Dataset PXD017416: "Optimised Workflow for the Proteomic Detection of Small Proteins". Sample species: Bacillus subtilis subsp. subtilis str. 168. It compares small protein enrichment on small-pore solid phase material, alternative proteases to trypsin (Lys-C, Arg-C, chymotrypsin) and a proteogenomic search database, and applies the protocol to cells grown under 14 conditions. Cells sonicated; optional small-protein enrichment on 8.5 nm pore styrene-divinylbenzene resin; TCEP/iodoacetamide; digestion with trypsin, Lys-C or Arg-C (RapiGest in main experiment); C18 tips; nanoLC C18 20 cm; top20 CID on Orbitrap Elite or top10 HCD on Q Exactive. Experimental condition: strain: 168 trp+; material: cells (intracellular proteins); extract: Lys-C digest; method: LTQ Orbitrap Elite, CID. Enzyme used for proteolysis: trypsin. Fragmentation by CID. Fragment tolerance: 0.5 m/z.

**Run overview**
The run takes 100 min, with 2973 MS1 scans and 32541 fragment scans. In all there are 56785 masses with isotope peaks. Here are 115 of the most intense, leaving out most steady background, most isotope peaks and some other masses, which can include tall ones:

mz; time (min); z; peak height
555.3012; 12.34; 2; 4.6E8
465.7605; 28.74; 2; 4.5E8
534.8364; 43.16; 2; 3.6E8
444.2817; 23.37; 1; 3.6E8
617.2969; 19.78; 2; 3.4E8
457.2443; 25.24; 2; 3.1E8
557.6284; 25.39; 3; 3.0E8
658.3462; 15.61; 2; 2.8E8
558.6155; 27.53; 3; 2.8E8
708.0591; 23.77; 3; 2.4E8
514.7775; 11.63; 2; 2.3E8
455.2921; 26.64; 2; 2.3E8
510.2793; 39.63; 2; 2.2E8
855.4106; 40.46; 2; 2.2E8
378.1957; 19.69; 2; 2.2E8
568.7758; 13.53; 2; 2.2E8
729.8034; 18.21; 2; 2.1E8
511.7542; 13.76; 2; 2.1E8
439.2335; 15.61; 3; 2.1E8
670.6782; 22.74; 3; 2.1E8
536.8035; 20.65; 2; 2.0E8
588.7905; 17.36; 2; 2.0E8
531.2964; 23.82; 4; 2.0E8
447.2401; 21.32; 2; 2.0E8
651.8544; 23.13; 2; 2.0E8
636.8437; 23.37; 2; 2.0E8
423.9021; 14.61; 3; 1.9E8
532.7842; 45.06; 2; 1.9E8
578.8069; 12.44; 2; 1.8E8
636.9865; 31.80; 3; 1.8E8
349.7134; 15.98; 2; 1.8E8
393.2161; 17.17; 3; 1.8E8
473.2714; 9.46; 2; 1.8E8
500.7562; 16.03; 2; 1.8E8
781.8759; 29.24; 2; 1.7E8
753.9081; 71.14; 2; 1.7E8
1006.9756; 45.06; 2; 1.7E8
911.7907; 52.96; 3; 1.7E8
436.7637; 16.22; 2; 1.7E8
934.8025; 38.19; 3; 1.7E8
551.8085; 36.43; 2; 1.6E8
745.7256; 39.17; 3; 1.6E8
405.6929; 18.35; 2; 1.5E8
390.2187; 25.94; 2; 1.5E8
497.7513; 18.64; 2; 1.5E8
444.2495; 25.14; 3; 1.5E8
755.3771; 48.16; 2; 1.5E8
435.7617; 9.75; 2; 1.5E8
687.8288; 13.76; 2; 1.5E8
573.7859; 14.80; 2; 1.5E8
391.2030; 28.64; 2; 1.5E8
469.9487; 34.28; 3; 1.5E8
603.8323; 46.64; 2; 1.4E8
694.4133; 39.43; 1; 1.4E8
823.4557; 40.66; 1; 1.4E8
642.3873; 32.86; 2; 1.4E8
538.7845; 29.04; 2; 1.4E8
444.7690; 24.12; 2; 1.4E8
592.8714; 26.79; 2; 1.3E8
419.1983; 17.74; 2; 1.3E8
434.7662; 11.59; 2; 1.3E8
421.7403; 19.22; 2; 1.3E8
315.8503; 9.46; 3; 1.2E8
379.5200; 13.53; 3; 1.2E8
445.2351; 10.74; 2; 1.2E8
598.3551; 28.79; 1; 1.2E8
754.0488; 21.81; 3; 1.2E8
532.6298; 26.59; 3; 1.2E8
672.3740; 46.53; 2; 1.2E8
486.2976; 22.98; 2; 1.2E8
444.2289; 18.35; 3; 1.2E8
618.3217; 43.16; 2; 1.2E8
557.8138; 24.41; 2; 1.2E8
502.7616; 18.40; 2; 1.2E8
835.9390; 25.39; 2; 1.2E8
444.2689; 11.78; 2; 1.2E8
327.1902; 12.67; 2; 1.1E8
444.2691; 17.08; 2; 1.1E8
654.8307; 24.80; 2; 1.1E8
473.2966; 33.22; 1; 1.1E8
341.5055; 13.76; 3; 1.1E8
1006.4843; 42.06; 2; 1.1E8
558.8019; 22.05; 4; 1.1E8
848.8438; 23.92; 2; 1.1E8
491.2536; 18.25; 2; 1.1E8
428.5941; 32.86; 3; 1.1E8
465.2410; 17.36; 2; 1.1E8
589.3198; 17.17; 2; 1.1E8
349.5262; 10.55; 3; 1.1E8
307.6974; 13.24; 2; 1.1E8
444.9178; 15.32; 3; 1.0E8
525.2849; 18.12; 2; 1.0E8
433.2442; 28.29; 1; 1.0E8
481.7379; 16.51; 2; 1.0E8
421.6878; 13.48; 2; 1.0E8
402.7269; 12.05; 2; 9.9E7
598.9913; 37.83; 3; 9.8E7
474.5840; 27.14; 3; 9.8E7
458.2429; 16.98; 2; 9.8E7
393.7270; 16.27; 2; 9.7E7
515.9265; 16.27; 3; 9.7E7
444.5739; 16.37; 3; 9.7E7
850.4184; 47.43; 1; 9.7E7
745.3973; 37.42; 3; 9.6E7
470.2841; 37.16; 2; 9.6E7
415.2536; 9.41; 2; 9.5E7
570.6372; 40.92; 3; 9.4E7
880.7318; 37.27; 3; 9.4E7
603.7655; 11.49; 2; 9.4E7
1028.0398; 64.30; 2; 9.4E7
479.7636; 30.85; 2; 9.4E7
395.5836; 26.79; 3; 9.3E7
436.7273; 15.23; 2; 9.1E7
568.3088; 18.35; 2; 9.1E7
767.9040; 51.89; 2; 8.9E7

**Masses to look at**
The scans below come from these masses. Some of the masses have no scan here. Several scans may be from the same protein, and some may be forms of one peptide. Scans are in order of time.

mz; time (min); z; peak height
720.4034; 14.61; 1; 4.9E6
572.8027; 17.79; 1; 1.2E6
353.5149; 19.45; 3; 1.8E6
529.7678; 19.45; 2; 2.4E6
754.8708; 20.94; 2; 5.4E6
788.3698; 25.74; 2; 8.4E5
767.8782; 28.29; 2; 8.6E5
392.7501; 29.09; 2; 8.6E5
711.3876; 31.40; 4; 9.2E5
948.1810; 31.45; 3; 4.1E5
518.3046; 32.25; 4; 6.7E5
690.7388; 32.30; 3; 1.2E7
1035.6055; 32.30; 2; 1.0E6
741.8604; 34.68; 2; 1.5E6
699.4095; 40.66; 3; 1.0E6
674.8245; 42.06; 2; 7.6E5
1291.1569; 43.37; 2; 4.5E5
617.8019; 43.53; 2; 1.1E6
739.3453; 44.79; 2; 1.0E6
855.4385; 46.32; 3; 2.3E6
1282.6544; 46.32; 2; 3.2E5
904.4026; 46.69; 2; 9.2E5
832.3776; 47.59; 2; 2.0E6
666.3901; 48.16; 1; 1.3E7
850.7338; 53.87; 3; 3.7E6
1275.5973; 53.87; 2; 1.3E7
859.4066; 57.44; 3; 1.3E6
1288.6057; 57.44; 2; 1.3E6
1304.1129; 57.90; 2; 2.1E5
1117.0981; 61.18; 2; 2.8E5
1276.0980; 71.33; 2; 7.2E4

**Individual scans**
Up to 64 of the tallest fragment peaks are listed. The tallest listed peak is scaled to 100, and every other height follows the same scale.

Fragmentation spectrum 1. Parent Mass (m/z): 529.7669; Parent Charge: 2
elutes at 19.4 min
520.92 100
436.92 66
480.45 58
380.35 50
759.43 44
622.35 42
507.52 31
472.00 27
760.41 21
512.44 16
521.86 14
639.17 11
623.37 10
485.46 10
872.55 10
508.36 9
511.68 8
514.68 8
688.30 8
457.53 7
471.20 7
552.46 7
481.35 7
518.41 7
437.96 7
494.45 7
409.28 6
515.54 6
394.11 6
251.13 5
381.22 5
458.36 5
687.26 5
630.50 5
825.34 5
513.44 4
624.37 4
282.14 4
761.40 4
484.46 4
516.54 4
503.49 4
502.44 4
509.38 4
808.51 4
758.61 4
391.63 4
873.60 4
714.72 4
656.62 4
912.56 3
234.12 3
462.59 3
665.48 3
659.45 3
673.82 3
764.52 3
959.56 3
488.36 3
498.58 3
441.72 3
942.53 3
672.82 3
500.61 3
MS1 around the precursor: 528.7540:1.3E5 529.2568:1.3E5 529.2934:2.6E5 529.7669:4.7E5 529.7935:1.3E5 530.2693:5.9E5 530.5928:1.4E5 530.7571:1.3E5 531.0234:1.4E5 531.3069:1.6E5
Assignment: VSIHDIC[Carbamidomethyl]SK - 99%
Peaks accounted for: {"234.12": "y2", "507.52": "y4", "622.35": "y5", "759.43": "y6", "380.35": "y6 2+", "872.55": "y7", "436.92": "y7 2+", "959.56": "y8", "480.45": "y8 2+", "552.46": "b5", "665.48": "b6", "825.34": "b7", "912.56": "b8", "942.53": "y8-NH3", "282.14": "b3-H2O", "520.92": "p-H2O 2+", "508.36": "y4 isotope", "623.37": "y5 isotope", "760.41": "y6 isotope", "873.60": "y7 isotope"}

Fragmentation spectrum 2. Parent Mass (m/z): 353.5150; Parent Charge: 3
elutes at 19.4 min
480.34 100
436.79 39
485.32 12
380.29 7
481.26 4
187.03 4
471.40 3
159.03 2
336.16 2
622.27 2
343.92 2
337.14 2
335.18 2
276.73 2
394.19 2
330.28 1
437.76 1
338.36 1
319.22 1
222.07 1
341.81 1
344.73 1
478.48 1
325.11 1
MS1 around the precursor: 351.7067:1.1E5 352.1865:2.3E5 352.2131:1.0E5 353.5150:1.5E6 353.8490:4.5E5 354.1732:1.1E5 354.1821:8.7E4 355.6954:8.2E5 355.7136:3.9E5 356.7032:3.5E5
Same neutral mass as scan 1, in a different charge state and at about the same time. Shared peaks include that scan's y6 2+, y7 2+ and y8 2+.
Assignment: VSIHDIC[Carbamidomethyl]SK - 99%
Peaks accounted for: {"380.29": "y6 2+", "436.79": "y7 2+", "480.34": "y8 2+", "187.03": "b2", "471.40": "y8-H2O 2+", "159.03": "a2"}

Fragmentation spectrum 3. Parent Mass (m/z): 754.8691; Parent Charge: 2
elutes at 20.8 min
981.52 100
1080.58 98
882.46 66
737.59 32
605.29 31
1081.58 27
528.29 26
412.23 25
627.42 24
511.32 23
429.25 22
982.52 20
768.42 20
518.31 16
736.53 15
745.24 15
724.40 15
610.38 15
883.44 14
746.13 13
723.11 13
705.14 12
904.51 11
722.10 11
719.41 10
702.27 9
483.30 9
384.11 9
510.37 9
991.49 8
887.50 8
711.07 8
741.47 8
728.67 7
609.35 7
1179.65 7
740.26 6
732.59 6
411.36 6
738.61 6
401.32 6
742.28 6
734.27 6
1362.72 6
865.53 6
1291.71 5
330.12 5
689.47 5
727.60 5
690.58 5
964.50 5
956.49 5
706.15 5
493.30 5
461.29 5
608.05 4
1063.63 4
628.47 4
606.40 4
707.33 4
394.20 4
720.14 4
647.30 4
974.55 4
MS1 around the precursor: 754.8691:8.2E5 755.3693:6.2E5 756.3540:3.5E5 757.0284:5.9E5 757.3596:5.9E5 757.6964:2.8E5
Assignment: SGANVVVNYSGNEAK - 99%
Peaks accounted for: {"461.29": "y4", "518.31": "y5", "605.29": "y6", "768.42": "y7", "882.46": "y8", "981.52": "y9", "1080.58": "y10", "1179.65": "y11", "647.30": "y12 2+", "429.25": "b5", "528.29": "b6", "627.42": "b7", "741.47": "b8", "904.51": "b9", "991.49": "b10", "1291.71": "b13", "1362.72": "b14", "964.50": "y9-NH3", "1063.63": "y10-NH3", "411.36": "b5-H2O", "412.23": "b5-NH3", "510.37": "b6-H2O", "511.32": "b6-NH3", "609.35": "b7-H2O", "610.38": "b7-NH3", "724.40": "b8-NH3", "887.50": "b9-NH3", "974.55": "b10-NH3", "401.32": "a5", "606.40": "y6 isotope", "628.47": "b7 isotope", "883.44": "y8 isotope", "982.52": "y9 isotope", "1081.58": "y10 isotope"}

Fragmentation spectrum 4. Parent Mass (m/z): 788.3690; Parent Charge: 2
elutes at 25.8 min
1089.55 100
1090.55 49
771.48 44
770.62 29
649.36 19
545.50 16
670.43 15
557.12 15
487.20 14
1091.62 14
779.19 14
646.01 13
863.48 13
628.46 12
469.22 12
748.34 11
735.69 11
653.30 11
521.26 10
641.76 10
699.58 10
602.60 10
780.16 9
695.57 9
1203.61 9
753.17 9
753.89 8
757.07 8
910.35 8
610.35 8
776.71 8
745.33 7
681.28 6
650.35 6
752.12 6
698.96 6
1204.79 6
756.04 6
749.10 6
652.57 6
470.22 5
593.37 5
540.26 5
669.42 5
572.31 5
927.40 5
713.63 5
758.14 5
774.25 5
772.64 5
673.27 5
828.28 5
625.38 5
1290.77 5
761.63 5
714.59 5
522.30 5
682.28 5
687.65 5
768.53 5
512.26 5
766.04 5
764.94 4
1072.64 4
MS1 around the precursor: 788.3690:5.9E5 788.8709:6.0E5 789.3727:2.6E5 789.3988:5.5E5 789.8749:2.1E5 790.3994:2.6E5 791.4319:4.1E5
Assignment: ADVSNPEDVQNM[Oxidation]IK - 99%
Peaks accounted for: {"521.26": "y4", "649.36": "y5", "748.34": "y6", "863.48": "y7", "1089.55": "y9", "545.50": "y9 2+", "1203.61": "y10", "602.60": "y10 2+", "1290.77": "y11", "646.01": "y11 2+", "695.57": "y12 2+", "753.17": "y13 2+", "487.20": "b5", "828.28": "b8", "927.40": "b9", "469.22": "b5-H2O", "910.35": "b9-NH3", "779.19": "p-H2O 2+", "650.35": "y5 isotope", "1090.55": "y9 isotope", "1204.79": "y10 isotope"}

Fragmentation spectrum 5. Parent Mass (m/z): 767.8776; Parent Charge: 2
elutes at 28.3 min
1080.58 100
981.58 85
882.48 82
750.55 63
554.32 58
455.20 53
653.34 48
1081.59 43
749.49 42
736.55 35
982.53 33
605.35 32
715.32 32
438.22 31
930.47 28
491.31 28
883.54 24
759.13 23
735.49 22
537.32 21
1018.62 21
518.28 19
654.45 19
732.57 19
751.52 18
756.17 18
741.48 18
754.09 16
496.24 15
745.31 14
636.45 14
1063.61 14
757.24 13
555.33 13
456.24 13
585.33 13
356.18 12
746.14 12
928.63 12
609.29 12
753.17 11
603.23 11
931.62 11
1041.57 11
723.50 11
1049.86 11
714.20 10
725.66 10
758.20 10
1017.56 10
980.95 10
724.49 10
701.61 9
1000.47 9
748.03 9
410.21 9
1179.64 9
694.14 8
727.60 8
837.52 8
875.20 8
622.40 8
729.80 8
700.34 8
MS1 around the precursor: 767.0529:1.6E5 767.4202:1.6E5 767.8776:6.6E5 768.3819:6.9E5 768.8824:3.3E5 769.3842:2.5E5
Assignment: [Delta:H(2)C(2)]-SGANVVVNYSGNEAK - 40%
Peaks accounted for: {"518.28": "y5", "605.35": "y6", "882.48": "y8", "981.58": "y9", "491.31": "y9 2+", "1080.58": "y10", "1179.64": "y11", "356.18": "b4", "455.20": "b5", "554.32": "b6", "653.34": "b7", "930.47": "b9", "1017.56": "b10", "438.22": "b5-NH3", "537.32": "b6-NH3", "636.45": "b7-NH3", "749.49": "b8-H2O", "1000.47": "b10-NH3", "759.13": "p-H2O 2+", "456.24": "b5 isotope", "555.33": "b6 isotope", "654.45": "b7 isotope", "883.54": "y8 isotope", "931.62": "b9 isotope", "982.53": "y9 isotope", "1081.59": "y10 isotope"}

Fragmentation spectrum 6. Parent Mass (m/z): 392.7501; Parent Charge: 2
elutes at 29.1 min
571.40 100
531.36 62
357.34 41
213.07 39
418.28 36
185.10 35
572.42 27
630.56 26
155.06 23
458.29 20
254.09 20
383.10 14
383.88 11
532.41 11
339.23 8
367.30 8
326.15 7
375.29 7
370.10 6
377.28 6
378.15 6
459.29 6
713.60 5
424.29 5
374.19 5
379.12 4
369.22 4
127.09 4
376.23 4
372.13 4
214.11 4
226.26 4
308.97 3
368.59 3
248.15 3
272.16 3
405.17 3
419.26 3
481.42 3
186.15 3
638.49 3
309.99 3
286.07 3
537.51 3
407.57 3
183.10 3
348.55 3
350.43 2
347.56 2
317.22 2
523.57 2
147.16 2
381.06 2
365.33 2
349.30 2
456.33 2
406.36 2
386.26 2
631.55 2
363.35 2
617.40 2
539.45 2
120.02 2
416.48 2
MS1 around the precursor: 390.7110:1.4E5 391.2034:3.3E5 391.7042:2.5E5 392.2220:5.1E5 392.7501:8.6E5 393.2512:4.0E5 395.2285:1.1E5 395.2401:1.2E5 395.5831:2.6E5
Assignment: unknown

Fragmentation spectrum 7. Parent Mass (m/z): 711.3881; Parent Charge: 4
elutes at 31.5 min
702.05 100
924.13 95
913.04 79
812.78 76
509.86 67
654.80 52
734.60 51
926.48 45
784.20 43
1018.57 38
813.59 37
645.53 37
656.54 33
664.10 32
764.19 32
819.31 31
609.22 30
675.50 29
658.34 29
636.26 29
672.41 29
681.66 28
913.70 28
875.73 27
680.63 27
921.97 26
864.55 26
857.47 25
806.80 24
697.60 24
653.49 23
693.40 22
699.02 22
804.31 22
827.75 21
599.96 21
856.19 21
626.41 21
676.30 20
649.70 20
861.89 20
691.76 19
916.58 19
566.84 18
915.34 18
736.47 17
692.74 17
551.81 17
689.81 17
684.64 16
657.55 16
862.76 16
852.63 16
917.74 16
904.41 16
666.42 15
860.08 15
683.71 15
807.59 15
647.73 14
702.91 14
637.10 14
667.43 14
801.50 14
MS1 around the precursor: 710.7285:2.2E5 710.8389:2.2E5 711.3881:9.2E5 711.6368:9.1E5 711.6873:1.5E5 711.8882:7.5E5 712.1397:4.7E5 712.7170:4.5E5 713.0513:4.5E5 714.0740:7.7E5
Assignment: QRSGRIINVSSIVGVSGNPGQANYVAAK - 90%
Peaks accounted for: {"736.47": "y7", "864.55": "y8", "1018.57": "y10", "509.86": "y10 2+", "599.96": "b11 2+", "656.54": "b12 2+", "734.60": "b14 2+", "784.20": "b15 2+", "827.75": "b16 2+", "856.19": "b17 2+", "913.04": "b18 2+", "609.22": "b18 3+", "819.31": "b24 3+"}

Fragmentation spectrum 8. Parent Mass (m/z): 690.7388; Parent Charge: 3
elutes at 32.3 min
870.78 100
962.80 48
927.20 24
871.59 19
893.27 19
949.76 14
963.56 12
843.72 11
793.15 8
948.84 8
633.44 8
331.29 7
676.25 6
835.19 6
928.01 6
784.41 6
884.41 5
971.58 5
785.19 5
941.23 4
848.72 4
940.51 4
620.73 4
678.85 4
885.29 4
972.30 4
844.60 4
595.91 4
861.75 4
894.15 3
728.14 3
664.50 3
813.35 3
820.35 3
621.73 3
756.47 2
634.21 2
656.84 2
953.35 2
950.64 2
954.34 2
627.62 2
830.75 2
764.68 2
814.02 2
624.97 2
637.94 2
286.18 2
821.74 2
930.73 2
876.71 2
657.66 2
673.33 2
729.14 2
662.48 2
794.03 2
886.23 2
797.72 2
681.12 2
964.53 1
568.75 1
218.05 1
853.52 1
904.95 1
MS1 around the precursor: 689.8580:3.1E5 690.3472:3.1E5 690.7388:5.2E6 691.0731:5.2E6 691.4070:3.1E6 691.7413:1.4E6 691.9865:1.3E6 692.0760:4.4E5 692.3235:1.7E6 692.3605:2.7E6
Assignment: TAIVTGASRGIGRSIALDLAK - 99%
Peaks accounted for: {"331.29": "y3", "793.15": "y16 2+", "843.72": "y17 2+", "893.27": "y18 2+", "949.76": "y19 2+", "664.50": "b14 2+", "870.78": "b18 2+", "927.20": "b19 2+", "962.80": "b20 2+"}

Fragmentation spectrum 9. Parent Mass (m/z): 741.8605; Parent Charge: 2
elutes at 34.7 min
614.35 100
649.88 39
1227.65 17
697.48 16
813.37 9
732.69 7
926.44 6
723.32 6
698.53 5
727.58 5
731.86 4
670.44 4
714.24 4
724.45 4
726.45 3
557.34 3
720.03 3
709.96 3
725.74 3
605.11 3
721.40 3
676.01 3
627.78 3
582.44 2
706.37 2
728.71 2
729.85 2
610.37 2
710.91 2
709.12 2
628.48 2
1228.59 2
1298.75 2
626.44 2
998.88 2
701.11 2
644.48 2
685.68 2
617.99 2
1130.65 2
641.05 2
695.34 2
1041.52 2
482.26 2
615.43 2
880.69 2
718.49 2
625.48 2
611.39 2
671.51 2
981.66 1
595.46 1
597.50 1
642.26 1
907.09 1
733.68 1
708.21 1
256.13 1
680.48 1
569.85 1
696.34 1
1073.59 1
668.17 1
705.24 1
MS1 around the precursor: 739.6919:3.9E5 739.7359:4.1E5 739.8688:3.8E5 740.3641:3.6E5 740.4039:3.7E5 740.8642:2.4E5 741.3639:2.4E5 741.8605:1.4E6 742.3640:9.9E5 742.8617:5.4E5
Assignment: AIAPGFISTDM[Oxidation]TDK - 99%
Peaks accounted for: {"726.45": "y6", "813.37": "y7", "926.44": "y8", "1227.65": "y11", "614.35": "y11 2+", "649.88": "y12 2+", "706.37": "y13 2+", "557.34": "b6", "670.44": "b7", "697.48": "y13-H2O 2+", "671.51": "b7 isotope", "1228.59": "y11 isotope"}

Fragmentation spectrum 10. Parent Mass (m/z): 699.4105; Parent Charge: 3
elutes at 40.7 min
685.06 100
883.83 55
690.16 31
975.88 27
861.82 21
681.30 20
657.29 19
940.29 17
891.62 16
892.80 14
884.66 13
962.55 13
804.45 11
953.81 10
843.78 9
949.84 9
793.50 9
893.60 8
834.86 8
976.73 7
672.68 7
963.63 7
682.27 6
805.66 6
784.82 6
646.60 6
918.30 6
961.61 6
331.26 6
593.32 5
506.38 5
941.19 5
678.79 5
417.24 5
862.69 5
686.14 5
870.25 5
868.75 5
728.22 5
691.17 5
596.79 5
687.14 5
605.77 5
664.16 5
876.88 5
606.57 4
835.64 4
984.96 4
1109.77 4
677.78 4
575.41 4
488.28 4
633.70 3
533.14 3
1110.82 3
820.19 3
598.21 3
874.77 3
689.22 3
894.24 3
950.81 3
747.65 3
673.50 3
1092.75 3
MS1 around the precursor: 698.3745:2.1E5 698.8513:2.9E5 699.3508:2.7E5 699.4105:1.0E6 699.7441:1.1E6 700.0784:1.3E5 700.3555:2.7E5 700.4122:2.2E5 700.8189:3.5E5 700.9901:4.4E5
Assignment: [Delta:H(2)C(2)]-TAIVTGASRGIGRSIALDLAK - 45%
Peaks accounted for: {"331.26": "y3", "685.06": "y13 2+", "843.78": "y17 2+", "949.84": "y19 2+", "657.29": "y20 3+", "883.83": "b18 2+", "940.29": "b19 2+", "975.88": "b20 2+"}

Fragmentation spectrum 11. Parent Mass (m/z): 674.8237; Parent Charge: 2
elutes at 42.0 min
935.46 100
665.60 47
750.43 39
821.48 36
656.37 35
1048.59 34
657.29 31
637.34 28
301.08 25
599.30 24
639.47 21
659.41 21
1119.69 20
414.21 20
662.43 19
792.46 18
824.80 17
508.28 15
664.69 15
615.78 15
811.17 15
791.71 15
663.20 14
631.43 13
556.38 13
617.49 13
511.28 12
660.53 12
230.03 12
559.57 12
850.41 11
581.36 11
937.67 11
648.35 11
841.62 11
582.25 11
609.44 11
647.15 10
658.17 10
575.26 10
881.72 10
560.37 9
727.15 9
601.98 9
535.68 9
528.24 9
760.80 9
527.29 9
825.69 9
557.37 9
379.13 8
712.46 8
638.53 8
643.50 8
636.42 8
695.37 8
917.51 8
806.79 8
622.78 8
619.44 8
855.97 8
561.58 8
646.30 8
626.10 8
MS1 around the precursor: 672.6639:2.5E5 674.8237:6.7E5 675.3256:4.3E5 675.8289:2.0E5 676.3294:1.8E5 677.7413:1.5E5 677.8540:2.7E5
Assignment: NDALNALEETMK - 99%
Peaks accounted for: {"379.13": "y3", "508.28": "y4", "637.34": "y5", "750.43": "y6", "821.48": "y7", "935.46": "y8", "1048.59": "y9", "1119.69": "y10", "230.03": "b2", "301.08": "b3", "414.21": "b4", "528.24": "b5", "599.30": "b6", "712.46": "b7", "619.44": "y5-H2O", "917.51": "y8-H2O", "511.28": "b5-NH3", "581.36": "b6-H2O", "695.37": "b7-NH3", "665.60": "p-H2O 2+", "638.53": "y5 isotope"}

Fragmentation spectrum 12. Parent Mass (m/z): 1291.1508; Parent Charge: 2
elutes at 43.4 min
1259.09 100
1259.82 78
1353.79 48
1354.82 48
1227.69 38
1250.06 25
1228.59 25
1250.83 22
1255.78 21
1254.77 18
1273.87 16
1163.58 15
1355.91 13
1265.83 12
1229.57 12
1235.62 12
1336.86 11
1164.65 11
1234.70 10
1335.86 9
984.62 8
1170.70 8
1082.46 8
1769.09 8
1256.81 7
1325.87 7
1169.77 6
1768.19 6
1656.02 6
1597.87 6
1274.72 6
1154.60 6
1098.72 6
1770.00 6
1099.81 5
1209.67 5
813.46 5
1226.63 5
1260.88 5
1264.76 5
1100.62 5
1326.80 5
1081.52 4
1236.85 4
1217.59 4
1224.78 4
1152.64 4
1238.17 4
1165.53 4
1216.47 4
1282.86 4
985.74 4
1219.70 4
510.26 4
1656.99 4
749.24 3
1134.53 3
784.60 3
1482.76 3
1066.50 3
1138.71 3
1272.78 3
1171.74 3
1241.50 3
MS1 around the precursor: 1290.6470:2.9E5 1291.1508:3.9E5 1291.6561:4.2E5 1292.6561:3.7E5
Relative to scan 9, this peptide measures about 1098.58 Da heavier. The peaks in common include scan 9's y7 and y11. Moved by the same mass: that scan's b6 to 1656.02 (b16 here), b7 to 1769.09 (b17 here).
Assignment: ELASRNITVN[Deamidated]AIAPGFISTDM[Oxidation]TDK - 60% / ELASRNITVNAIAPGFISTDM[Oxidation]TDK selected as M+1 - 30%
The extra dalton could be deamidation or an isotope peak.
Fragments explained for the leading candidate: {"510.26": "y4", "813.46": "y7", "1227.69": "y11", "1482.76": "y14", "1597.87": "y15", "1226.63": "y23 2+", "784.60": "b7", "984.62": "b9", "1170.70": "b11", "1656.02": "b16", "1769.09": "b17", "1152.64": "b11-H2O", "1265.83": "b12-H2O", "1336.86": "b13-H2O", "1255.78": "a12", "985.74": "b9 isotope", "1171.74": "b11 isotope", "1228.59": "y11 isotope", "1656.99": "b16 isotope", "1770.00": "b17 isotope"}

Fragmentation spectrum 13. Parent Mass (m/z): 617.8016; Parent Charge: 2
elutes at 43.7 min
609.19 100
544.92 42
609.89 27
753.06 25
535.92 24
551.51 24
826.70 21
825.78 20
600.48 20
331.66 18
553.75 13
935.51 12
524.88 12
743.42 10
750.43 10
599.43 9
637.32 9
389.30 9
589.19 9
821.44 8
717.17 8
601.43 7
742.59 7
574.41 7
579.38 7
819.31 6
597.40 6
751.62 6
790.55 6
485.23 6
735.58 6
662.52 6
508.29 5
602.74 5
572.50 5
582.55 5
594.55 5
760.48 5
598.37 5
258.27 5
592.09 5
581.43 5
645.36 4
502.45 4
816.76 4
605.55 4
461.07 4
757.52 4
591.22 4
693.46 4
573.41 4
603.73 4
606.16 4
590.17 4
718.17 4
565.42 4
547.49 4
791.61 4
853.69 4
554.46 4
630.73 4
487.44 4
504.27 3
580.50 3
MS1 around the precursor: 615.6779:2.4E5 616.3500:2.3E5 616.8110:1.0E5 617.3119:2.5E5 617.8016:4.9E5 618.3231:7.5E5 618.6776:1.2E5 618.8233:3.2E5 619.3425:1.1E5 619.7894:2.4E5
Compared with scan 11, this peptide measures about 114.04 Da lighter. Recurring here: that scan's y4, y5, y6, y7 and y8. Moved by the same mass: that scan's b6 to 485.23 (b5 here).
Assignment: DALNALEETMK - 99%
Peaks accounted for: {"508.29": "y4", "637.32": "y5", "750.43": "y6", "821.44": "y7", "935.51": "y8", "524.88": "y9 2+", "485.23": "b5", "551.51": "y10-H2O 2+", "609.19": "p-H2O 2+"}

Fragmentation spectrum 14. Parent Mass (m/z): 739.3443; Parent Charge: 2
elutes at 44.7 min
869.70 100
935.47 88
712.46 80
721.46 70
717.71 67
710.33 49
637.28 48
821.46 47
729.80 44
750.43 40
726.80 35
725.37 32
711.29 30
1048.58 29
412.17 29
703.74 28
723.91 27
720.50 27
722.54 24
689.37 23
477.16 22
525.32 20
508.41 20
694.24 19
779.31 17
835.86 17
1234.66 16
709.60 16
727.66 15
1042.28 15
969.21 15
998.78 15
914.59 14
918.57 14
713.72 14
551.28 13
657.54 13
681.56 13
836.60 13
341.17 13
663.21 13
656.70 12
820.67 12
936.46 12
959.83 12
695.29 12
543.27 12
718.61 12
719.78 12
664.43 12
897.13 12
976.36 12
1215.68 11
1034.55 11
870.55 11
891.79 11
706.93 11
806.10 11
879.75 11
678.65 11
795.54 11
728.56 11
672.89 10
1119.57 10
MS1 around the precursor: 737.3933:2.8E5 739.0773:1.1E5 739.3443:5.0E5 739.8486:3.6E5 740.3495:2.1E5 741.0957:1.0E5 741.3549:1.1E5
Relative to scan 11, the neutral mass is about 129.04 Da heavier. The peaks in common include scan 11's y4, y5, y6, y7, y8, y9 and y10. Moved by the same mass: that scan's b4 to 543.27 (b5 here).
Assignment: ENDALNALEETMK - 99%
Peaks accounted for: {"508.41": "y4", "637.28": "y5", "750.43": "y6", "821.46": "y7", "935.47": "y8", "1048.58": "y9", "1119.57": "y10", "1234.66": "y11", "543.27": "b5", "341.17": "b3-H2O", "412.17": "b4-H2O", "525.32": "b5-H2O", "710.33": "b7-H2O", "936.46": "y8 isotope"}

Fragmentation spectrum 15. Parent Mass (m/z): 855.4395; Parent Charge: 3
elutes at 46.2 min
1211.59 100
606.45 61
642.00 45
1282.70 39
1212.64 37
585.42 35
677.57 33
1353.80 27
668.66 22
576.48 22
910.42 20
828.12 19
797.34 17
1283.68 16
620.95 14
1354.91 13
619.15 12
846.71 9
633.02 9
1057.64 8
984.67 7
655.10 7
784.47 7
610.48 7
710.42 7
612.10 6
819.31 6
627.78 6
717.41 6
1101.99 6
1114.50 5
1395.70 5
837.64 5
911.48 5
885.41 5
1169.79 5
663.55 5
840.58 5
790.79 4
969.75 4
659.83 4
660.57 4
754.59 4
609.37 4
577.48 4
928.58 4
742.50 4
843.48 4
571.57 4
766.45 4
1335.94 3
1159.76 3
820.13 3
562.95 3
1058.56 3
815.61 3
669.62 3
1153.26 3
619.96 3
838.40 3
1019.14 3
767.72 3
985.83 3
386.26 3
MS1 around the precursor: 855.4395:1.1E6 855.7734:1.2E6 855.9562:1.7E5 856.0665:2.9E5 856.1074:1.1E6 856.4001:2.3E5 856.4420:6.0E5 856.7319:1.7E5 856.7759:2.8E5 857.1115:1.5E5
Assignment: ELASRNITVNAIAPGFISTDMTDK - 99%
Peaks accounted for: {"609.37": "y5", "710.42": "y6", "797.34": "y7", "910.42": "y8", "1057.64": "y9", "1114.50": "y10", "1211.59": "y11", "606.45": "y11 2+", "1395.70": "y13", "840.58": "y16 2+", "784.47": "b7", "984.67": "b9", "1169.79": "b11", "585.42": "b11 2+", "1353.80": "b13", "677.57": "b13 2+", "754.59": "b15 2+", "828.12": "b16 2+", "766.45": "b7-H2O", "576.48": "b11-H2O 2+", "668.66": "b13-H2O 2+", "633.02": "b12-H2O 2+ or y12-H2O 2+", "642.00": "y12 2+ or b12 2+", "1282.70": "y12 or b12", "911.48": "y8 isotope", "985.83": "b9 isotope", "1058.56": "y9 isotope", "1212.64": "y11 isotope", "1354.91": "b13 isotope"}

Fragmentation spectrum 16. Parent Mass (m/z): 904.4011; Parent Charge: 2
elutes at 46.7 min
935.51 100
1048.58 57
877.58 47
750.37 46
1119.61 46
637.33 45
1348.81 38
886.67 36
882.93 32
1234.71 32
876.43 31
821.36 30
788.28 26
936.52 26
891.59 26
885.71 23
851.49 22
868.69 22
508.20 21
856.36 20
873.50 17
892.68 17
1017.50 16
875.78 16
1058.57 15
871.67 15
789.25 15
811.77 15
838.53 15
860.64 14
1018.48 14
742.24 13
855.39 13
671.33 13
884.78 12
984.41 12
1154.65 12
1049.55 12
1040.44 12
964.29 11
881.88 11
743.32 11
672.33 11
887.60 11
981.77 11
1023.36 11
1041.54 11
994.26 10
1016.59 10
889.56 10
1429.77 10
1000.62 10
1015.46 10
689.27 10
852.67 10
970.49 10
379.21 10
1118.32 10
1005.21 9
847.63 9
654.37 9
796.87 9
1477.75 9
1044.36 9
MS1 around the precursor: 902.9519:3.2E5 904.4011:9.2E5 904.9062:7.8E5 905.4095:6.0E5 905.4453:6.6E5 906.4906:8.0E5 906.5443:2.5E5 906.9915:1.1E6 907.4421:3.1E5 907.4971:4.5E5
Relative to scan 14, this peptide measures about 330.11 Da heavier. Recurring here: scan 14's y4, y5, y6, y7, y8, y9, y10 and y11. Shifted by that mass: scan 14's b5 to 873.50 (b9 here).
Assignment: SGADENDALNALEETMK - 99%
Peaks accounted for: {"379.21": "y3", "508.20": "y4", "637.33": "y5", "750.37": "y6", "821.36": "y7", "935.51": "y8", "1048.58": "y9", "1119.61": "y10", "1234.71": "y11", "1348.81": "y12", "1477.75": "y13", "796.87": "y14 2+", "689.27": "b7", "873.50": "b9", "1058.57": "b11", "1429.77": "b14", "671.33": "b7-H2O", "742.24": "b8-H2O", "855.39": "b9-H2O", "856.36": "b9-NH3", "970.49": "b10-NH3", "1040.44": "b11-H2O", "936.52": "y8 isotope", "1049.55": "y9 isotope"}

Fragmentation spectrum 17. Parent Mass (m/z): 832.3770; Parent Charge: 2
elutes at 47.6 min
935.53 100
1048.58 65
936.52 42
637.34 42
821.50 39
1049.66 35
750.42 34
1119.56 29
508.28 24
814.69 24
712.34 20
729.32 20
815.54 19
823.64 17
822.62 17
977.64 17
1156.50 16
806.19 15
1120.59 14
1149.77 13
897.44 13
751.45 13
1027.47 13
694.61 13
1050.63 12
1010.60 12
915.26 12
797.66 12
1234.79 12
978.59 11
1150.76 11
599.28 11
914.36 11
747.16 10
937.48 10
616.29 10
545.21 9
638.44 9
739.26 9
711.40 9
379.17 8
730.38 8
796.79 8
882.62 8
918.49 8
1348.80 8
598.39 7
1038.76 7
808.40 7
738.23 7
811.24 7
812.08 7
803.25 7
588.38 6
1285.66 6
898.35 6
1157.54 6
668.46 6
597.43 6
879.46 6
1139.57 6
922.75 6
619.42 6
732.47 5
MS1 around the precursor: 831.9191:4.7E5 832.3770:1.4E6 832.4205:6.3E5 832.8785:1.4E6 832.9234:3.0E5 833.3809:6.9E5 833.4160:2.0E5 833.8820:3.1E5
Compared with scan 16, the neutral mass is about 144.05 Da lighter. Recurring here: scan 16's y4, y5, y6, y7, y8, y9, y10 and y12. Shifted by that mass: scan 16's b7 to 545.21 (b5 here), b9 to 729.32 (b7 here), b11 to 914.36 (b9 here), b14 to 1285.66 (b12 here).
Assignment: ADENDALNALEETMK - 99%
Peaks accounted for: {"379.17": "y3", "508.28": "y4", "637.34": "y5", "750.42": "y6", "821.50": "y7", "935.53": "y8", "1048.58": "y9", "1119.56": "y10", "1348.80": "y12", "545.21": "b5", "616.29": "b6", "729.32": "b7", "914.36": "b9", "1027.47": "b10", "1156.50": "b11", "1285.66": "b12", "619.42": "y5-H2O", "732.47": "y6-H2O", "918.49": "y8-NH3", "598.39": "b6-H2O", "599.28": "b6-NH3", "711.40": "b7-H2O", "712.34": "b7-NH3", "897.44": "b9-NH3", "1139.57": "b11-NH3", "588.38": "a6", "823.64": "p-H2O 2+", "638.44": "y5 isotope", "730.38": "b7 isotope", "751.45": "y6 isotope", "822.62": "y7 isotope", "898.35": "b9-NH3 isotope", "936.52": "y8 isotope", "1049.66": "y9 isotope", "1120.59": "y10 isotope", "1157.54": "b11 isotope"}

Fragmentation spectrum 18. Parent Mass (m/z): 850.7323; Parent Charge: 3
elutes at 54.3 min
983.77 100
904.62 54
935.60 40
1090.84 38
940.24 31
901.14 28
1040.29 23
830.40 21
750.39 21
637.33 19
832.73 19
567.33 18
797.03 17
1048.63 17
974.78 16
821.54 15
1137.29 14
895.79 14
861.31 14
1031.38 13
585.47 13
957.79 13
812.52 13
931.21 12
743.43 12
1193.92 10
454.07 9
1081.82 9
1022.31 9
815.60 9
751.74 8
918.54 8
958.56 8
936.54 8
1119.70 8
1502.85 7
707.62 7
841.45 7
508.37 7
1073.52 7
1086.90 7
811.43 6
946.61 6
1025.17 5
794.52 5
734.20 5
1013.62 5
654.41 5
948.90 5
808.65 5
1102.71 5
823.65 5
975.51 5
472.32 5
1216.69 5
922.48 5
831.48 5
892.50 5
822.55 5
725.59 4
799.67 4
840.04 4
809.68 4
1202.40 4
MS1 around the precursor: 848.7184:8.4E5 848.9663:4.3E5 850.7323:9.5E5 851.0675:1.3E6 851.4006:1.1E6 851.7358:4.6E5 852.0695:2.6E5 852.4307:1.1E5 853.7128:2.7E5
Compared with scan 16, the neutral mass is about 742.39 Da heavier. The peaks in common include that scan's y4, y5, y6, y7, y8, y9, y10 and y14 2+.
Assignment: GAEITISASGADENDALNALEETMK - 99%
Peaks accounted for: {"508.37": "y4", "637.33": "y5", "750.39": "y6", "821.54": "y7", "935.60": "y8", "1048.63": "y9", "1119.70": "y10", "797.03": "y14 2+", "832.73": "y15 2+", "861.31": "y16 2+", "904.62": "y17 2+", "940.24": "y18 2+", "983.77": "y19 2+", "1040.29": "y20 2+", "1090.84": "y21 2+", "472.32": "b5", "585.47": "b6", "743.43": "b8", "830.40": "b9", "1073.52": "b12", "1502.85": "b16", "751.74": "b16 2+", "808.65": "b17 2+", "901.14": "b19 2+", "957.79": "b20 2+", "1022.31": "b21 2+", "1137.29": "b23 2+", "918.54": "y8-NH3", "1102.71": "y10-NH3", "1216.69": "y11-H2O", "931.21": "y18-H2O 2+", "567.33": "b6-H2O", "654.41": "b7-H2O", "725.59": "b8-H2O", "812.52": "b9-H2O", "707.62": "b15-H2O 2+", "799.67": "b17-H2O 2+", "822.55": "y7 isotope", "831.48": "b9 isotope", "936.54": "y8 isotope"}

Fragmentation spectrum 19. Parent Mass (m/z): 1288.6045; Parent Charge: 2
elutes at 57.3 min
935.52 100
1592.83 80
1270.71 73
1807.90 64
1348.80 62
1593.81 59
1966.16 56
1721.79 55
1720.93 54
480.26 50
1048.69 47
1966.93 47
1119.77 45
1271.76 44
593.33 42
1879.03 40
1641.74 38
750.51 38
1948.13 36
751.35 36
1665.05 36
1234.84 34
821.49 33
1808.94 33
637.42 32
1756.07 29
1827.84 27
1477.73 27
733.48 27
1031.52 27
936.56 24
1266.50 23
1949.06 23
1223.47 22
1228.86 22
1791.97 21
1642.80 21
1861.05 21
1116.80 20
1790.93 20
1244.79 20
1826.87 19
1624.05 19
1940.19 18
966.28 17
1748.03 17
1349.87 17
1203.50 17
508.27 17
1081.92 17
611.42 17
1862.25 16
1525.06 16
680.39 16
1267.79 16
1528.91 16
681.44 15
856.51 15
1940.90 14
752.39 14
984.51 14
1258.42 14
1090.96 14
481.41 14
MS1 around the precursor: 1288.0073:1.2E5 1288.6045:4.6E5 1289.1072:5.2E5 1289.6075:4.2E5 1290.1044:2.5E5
Assignment: [Delta:H(2)C(2)]-GAEITISASGADENDALNALEETMK - 30%
Peaks accounted for: {"508.27": "y4", "637.42": "y5", "750.51": "y6", "821.49": "y7", "935.52": "y8", "1048.69": "y9", "1119.77": "y10", "1234.84": "y11", "1348.80": "y12", "1477.73": "y13", "1592.83": "y14", "1720.93": "y16", "1807.90": "y17", "1879.03": "y18", "1966.16": "y19", "1090.96": "y21 2+", "611.42": "b6", "856.51": "b9", "984.51": "b11", "1228.86": "b13", "1528.91": "b16", "1756.07": "b18", "1826.87": "b19", "1940.19": "b20", "733.48": "y6-NH3", "1790.93": "y17-NH3", "1861.05": "y18-H2O", "680.39": "b7-H2O", "936.56": "y8 isotope", "1349.87": "y12 isotope", "1593.81": "y14 isotope", "1721.79": "y16 isotope", "1791.97": "y17-NH3 isotope", "1808.94": "y17 isotope", "1862.25": "y18-H2O isotope"}

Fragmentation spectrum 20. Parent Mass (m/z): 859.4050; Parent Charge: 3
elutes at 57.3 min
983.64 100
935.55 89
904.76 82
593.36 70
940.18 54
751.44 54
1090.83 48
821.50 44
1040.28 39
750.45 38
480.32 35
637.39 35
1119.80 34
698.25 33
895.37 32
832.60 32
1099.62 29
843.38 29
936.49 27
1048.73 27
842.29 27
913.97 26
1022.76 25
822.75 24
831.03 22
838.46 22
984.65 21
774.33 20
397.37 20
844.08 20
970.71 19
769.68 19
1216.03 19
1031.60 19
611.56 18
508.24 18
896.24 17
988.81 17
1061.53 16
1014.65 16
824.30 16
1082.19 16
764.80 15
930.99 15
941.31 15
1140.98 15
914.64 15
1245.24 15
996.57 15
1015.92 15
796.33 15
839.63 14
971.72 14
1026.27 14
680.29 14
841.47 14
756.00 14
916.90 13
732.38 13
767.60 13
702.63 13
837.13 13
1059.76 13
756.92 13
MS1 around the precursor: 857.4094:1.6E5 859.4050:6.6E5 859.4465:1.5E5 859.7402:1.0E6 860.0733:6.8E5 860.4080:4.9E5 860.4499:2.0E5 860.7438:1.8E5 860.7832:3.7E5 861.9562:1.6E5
Against scan 18, the neutral mass is about 26.02 Da heavier. The peaks in common include that scan's y9, y10, y15 2+, y17 2+, y18 2+, y19 2+, y20 2+ and y21 2+. Shifted by that mass, divided by the ion's charge: that scan's b6 to 611.56, b19 2+ to 913.97, b20 2+ to 970.71.
Assignment: [Delta:H(2)C(2)]-GAEITISASGADENDALNALEETMK - 80%
Peaks accounted for: {"508.24": "y4", "637.39": "y5", "750.45": "y6", "821.50": "y7", "935.55": "y8", "1048.73": "y9", "1119.80": "y10", "832.60": "y15 2+", "904.76": "y17 2+", "940.18": "y18 2+", "983.64": "y19 2+", "1040.28": "y20 2+", "1090.83": "y21 2+", "397.37": "b4", "611.56": "b6", "913.97": "b19 2+", "970.71": "b20 2+", "480.32": "b5-H2O", "751.44": "b8-H2O", "756.00": "b16-H2O 2+", "1026.27": "b21-H2O 2+", "1099.62": "b12 or b22 2+", "936.49": "y8 isotope"}

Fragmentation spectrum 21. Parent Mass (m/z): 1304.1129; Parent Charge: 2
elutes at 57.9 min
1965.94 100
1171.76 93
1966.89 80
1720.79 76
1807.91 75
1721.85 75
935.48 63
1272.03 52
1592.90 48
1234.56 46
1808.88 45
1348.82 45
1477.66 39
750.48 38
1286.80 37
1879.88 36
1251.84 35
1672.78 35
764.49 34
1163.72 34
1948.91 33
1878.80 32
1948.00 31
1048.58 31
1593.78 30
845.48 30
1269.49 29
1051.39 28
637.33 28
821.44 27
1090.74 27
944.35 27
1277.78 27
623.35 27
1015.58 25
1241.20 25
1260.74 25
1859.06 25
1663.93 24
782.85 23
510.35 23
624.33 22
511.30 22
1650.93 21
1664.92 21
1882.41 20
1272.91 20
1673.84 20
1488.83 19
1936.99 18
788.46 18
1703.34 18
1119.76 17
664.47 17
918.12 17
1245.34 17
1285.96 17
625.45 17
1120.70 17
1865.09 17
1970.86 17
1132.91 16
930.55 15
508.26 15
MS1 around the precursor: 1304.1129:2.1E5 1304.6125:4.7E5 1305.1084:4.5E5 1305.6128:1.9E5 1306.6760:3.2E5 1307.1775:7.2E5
Assignment: GAE[Carbamidomethyl]ITISASGADENDALNALEETMK - 45% / [Carbamidomethyl]-GAEITISASGADENDALNALEETMK - 15%
The peaks do not settle the modification site.
Fragments explained for the leading candidate: {"508.26": "y4", "637.33": "y5", "750.48": "y6", "821.44": "y7", "935.48": "y8", "1048.58": "y9", "1119.76": "y10", "1234.56": "y11", "1348.82": "y12", "1477.66": "y13", "1592.90": "y14", "1663.93": "y15", "1720.79": "y16", "1807.91": "y17", "1878.80": "y18", "1965.94": "y19", "1090.74": "y21 2+", "944.35": "b10", "1015.58": "b11", "1488.83": "b15", "1672.78": "b17", "1970.86": "b20", "1593.78": "y14 isotope", "1664.92": "y15 isotope", "1673.84": "b17 isotope", "1721.85": "y16 isotope", "1808.88": "y17 isotope", "1879.88": "y18 isotope", "1966.89": "y19 isotope"}

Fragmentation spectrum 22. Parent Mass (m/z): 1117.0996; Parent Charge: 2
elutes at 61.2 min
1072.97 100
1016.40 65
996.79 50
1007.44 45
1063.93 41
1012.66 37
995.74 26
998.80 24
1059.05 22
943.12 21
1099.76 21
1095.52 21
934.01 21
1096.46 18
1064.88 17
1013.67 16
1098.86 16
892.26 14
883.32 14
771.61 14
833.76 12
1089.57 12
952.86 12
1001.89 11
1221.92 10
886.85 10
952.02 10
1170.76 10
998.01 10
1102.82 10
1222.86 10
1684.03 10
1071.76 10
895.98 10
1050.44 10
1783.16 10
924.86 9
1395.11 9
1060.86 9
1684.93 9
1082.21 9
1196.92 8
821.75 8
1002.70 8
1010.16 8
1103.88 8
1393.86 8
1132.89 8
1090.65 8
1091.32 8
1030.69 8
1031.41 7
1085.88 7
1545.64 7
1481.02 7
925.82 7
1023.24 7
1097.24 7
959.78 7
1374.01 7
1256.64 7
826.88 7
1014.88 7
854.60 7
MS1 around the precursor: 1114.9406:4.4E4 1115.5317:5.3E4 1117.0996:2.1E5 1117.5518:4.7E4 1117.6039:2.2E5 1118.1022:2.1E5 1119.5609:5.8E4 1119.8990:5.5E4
Assignment: QIPLARFGEPSDVSSVVTFLA - 70%
Peaks accounted for: {"1221.92": "y12", "996.79": "y19 2+", "1012.66": "b9", "1684.03": "b16", "1783.16": "b17", "1016.40": "b19 2+", "1072.97": "b20 2+", "995.74": "b9-NH3", "1393.86": "b13-NH3", "1013.67": "b9 isotope", "1222.86": "y12 isotope", "1684.93": "b16 isotope"}

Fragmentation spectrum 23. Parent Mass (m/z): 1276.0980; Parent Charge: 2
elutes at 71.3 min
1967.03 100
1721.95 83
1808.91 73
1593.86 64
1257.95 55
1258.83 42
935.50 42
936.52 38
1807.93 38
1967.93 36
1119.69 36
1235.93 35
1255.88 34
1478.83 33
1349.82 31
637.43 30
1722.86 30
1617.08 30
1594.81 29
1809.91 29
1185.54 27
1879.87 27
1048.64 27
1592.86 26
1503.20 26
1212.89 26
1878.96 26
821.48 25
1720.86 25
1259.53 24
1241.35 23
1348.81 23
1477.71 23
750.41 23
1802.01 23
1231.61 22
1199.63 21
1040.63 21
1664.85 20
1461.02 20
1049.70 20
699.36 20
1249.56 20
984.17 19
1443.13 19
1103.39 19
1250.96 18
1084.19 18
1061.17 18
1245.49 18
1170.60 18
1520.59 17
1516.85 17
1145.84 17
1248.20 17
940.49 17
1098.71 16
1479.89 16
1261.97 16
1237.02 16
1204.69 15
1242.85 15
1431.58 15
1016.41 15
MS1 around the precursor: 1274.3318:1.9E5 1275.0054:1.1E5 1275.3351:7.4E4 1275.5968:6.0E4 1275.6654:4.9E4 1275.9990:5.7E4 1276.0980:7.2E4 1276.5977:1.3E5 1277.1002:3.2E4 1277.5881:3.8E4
Relative to scan 18, the neutral mass is about 1.01 Da heavier. Shared peaks include scan 18's y5, y6, y7, y8, y9, y10, y19 2+ and y20 2+.
Assignment: GAEITISASGADEN[Deamidated]DALNALEETMK - 55% / GAEITISASGADENDALN[Deamidated]ALEETMK - 10% / GAEITISASGADENDALNALEETMK selected as M+1 - 5%
Fragments explained for the leading candidate: {"637.43": "y5", "750.41": "y6", "821.48": "y7", "935.50": "y8", "1048.64": "y9", "1119.69": "y10", "1349.82": "y12", "1478.83": "y13", "1593.86": "y14", "1664.85": "y15", "1721.95": "y16", "1808.91": "y17", "1967.03": "y19", "984.17": "y19 2+", "1040.63": "y20 2+", "1802.01": "b19", "940.49": "y18 2+ or b11-H2O", "1049.70": "y9 isotope", "1479.89": "y13 isotope", "1594.81": "y14 isotope", "1722.86": "y16 isotope", "1809.91": "y17 isotope", "1967.93": "y19 isotope"}

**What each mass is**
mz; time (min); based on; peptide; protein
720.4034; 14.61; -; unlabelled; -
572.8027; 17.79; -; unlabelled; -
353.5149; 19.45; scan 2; VSIHDIC[Carbamidomethyl]SK; yxbA
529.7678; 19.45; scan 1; VSIHDIC[Carbamidomethyl]SK; yxbA
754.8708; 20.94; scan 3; SGANVVVNYSGNEAK; fabG
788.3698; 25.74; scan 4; ADVSNPEDVQNM[Oxidation]IK; fabG
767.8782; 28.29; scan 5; [Delta:H(2)C(2)]-SGANVVVNYSGNEAK (only a guess); fabG, if the peptide is right
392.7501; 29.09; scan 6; unlabelled; -
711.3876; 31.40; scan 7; QRSGRIINVSSIVGVSGNPGQANYVAAK; fabG
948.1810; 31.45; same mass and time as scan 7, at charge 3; QRSGRIINVSSIVGVSGNPGQANYVAAK; fabG
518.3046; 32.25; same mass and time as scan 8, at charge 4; TAIVTGASRGIGRSIALDLAK; fabG
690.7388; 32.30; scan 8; TAIVTGASRGIGRSIALDLAK; fabG
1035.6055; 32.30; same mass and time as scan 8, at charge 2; TAIVTGASRGIGRSIALDLAK; fabG
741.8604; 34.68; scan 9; AIAPGFISTDM[Oxidation]TDK; fabG
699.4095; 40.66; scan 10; [Delta:H(2)C(2)]-TAIVTGASRGIGRSIALDLAK (only a guess); fabG, if the peptide is right
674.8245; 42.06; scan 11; NDALNALEETMK; ptsH
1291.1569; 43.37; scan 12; ELASRNITVN[Deamidated]AIAPGFISTDM[Oxidation]TDK (uncertain); fabG
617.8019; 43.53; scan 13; DALNALEETMK; ptsH
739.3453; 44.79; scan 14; ENDALNALEETMK; ptsH
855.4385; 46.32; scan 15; ELASRNITVNAIAPGFISTDMTDK; fabG
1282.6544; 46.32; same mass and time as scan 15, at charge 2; ELASRNITVNAIAPGFISTDMTDK; fabG
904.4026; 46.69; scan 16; SGADENDALNALEETMK; ptsH
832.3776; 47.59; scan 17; ADENDALNALEETMK; ptsH
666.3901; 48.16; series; likely a PEG-type polymer or detergent, one of a series 44.026 Da apart in neutral mass; -
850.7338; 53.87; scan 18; GAEITISASGADENDALNALEETMK; ptsH
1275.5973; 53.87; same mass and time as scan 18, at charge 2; GAEITISASGADENDALNALEETMK; ptsH
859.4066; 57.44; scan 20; [Delta:H(2)C(2)]-GAEITISASGADENDALNALEETMK (uncertain); ptsH, if the peptide is right
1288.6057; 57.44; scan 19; [Delta:H(2)C(2)]-GAEITISASGADENDALNALEETMK (only a guess); ptsH, if the peptide is right
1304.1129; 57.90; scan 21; GAE[Carbamidomethyl]ITISASGADENDALNALEETMK (only a guess); ptsH, if the peptide is right
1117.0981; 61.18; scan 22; QIPLARFGEPSDVSSVVTFLA (uncertain); fabG, if the peptide is right
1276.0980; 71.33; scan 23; GAEITISASGADEN[Deamidated]DALNALEETMK (uncertain); ptsH, if the peptide is right

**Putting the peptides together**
- Scans 3, 4, 7, 8, 9, 12 and 15: 6 peptides of 3-oxoacyl-[acyl-carrier-protein] reductase FabG (fabG, P51831). These scans cover residues 6-41, 61-74, 131-158 and 171-194 of its 246 residues. Scans 5, 10 and 22 may belong here too.
- Scans 11, 13, 14, 16, 17 and 18: 6 peptides of Phosphocarrier protein HPr (ptsH, P08877). These scans cover residues 58-82 of its 88 residues. Scans 19, 20, 21 and 23 may belong here too.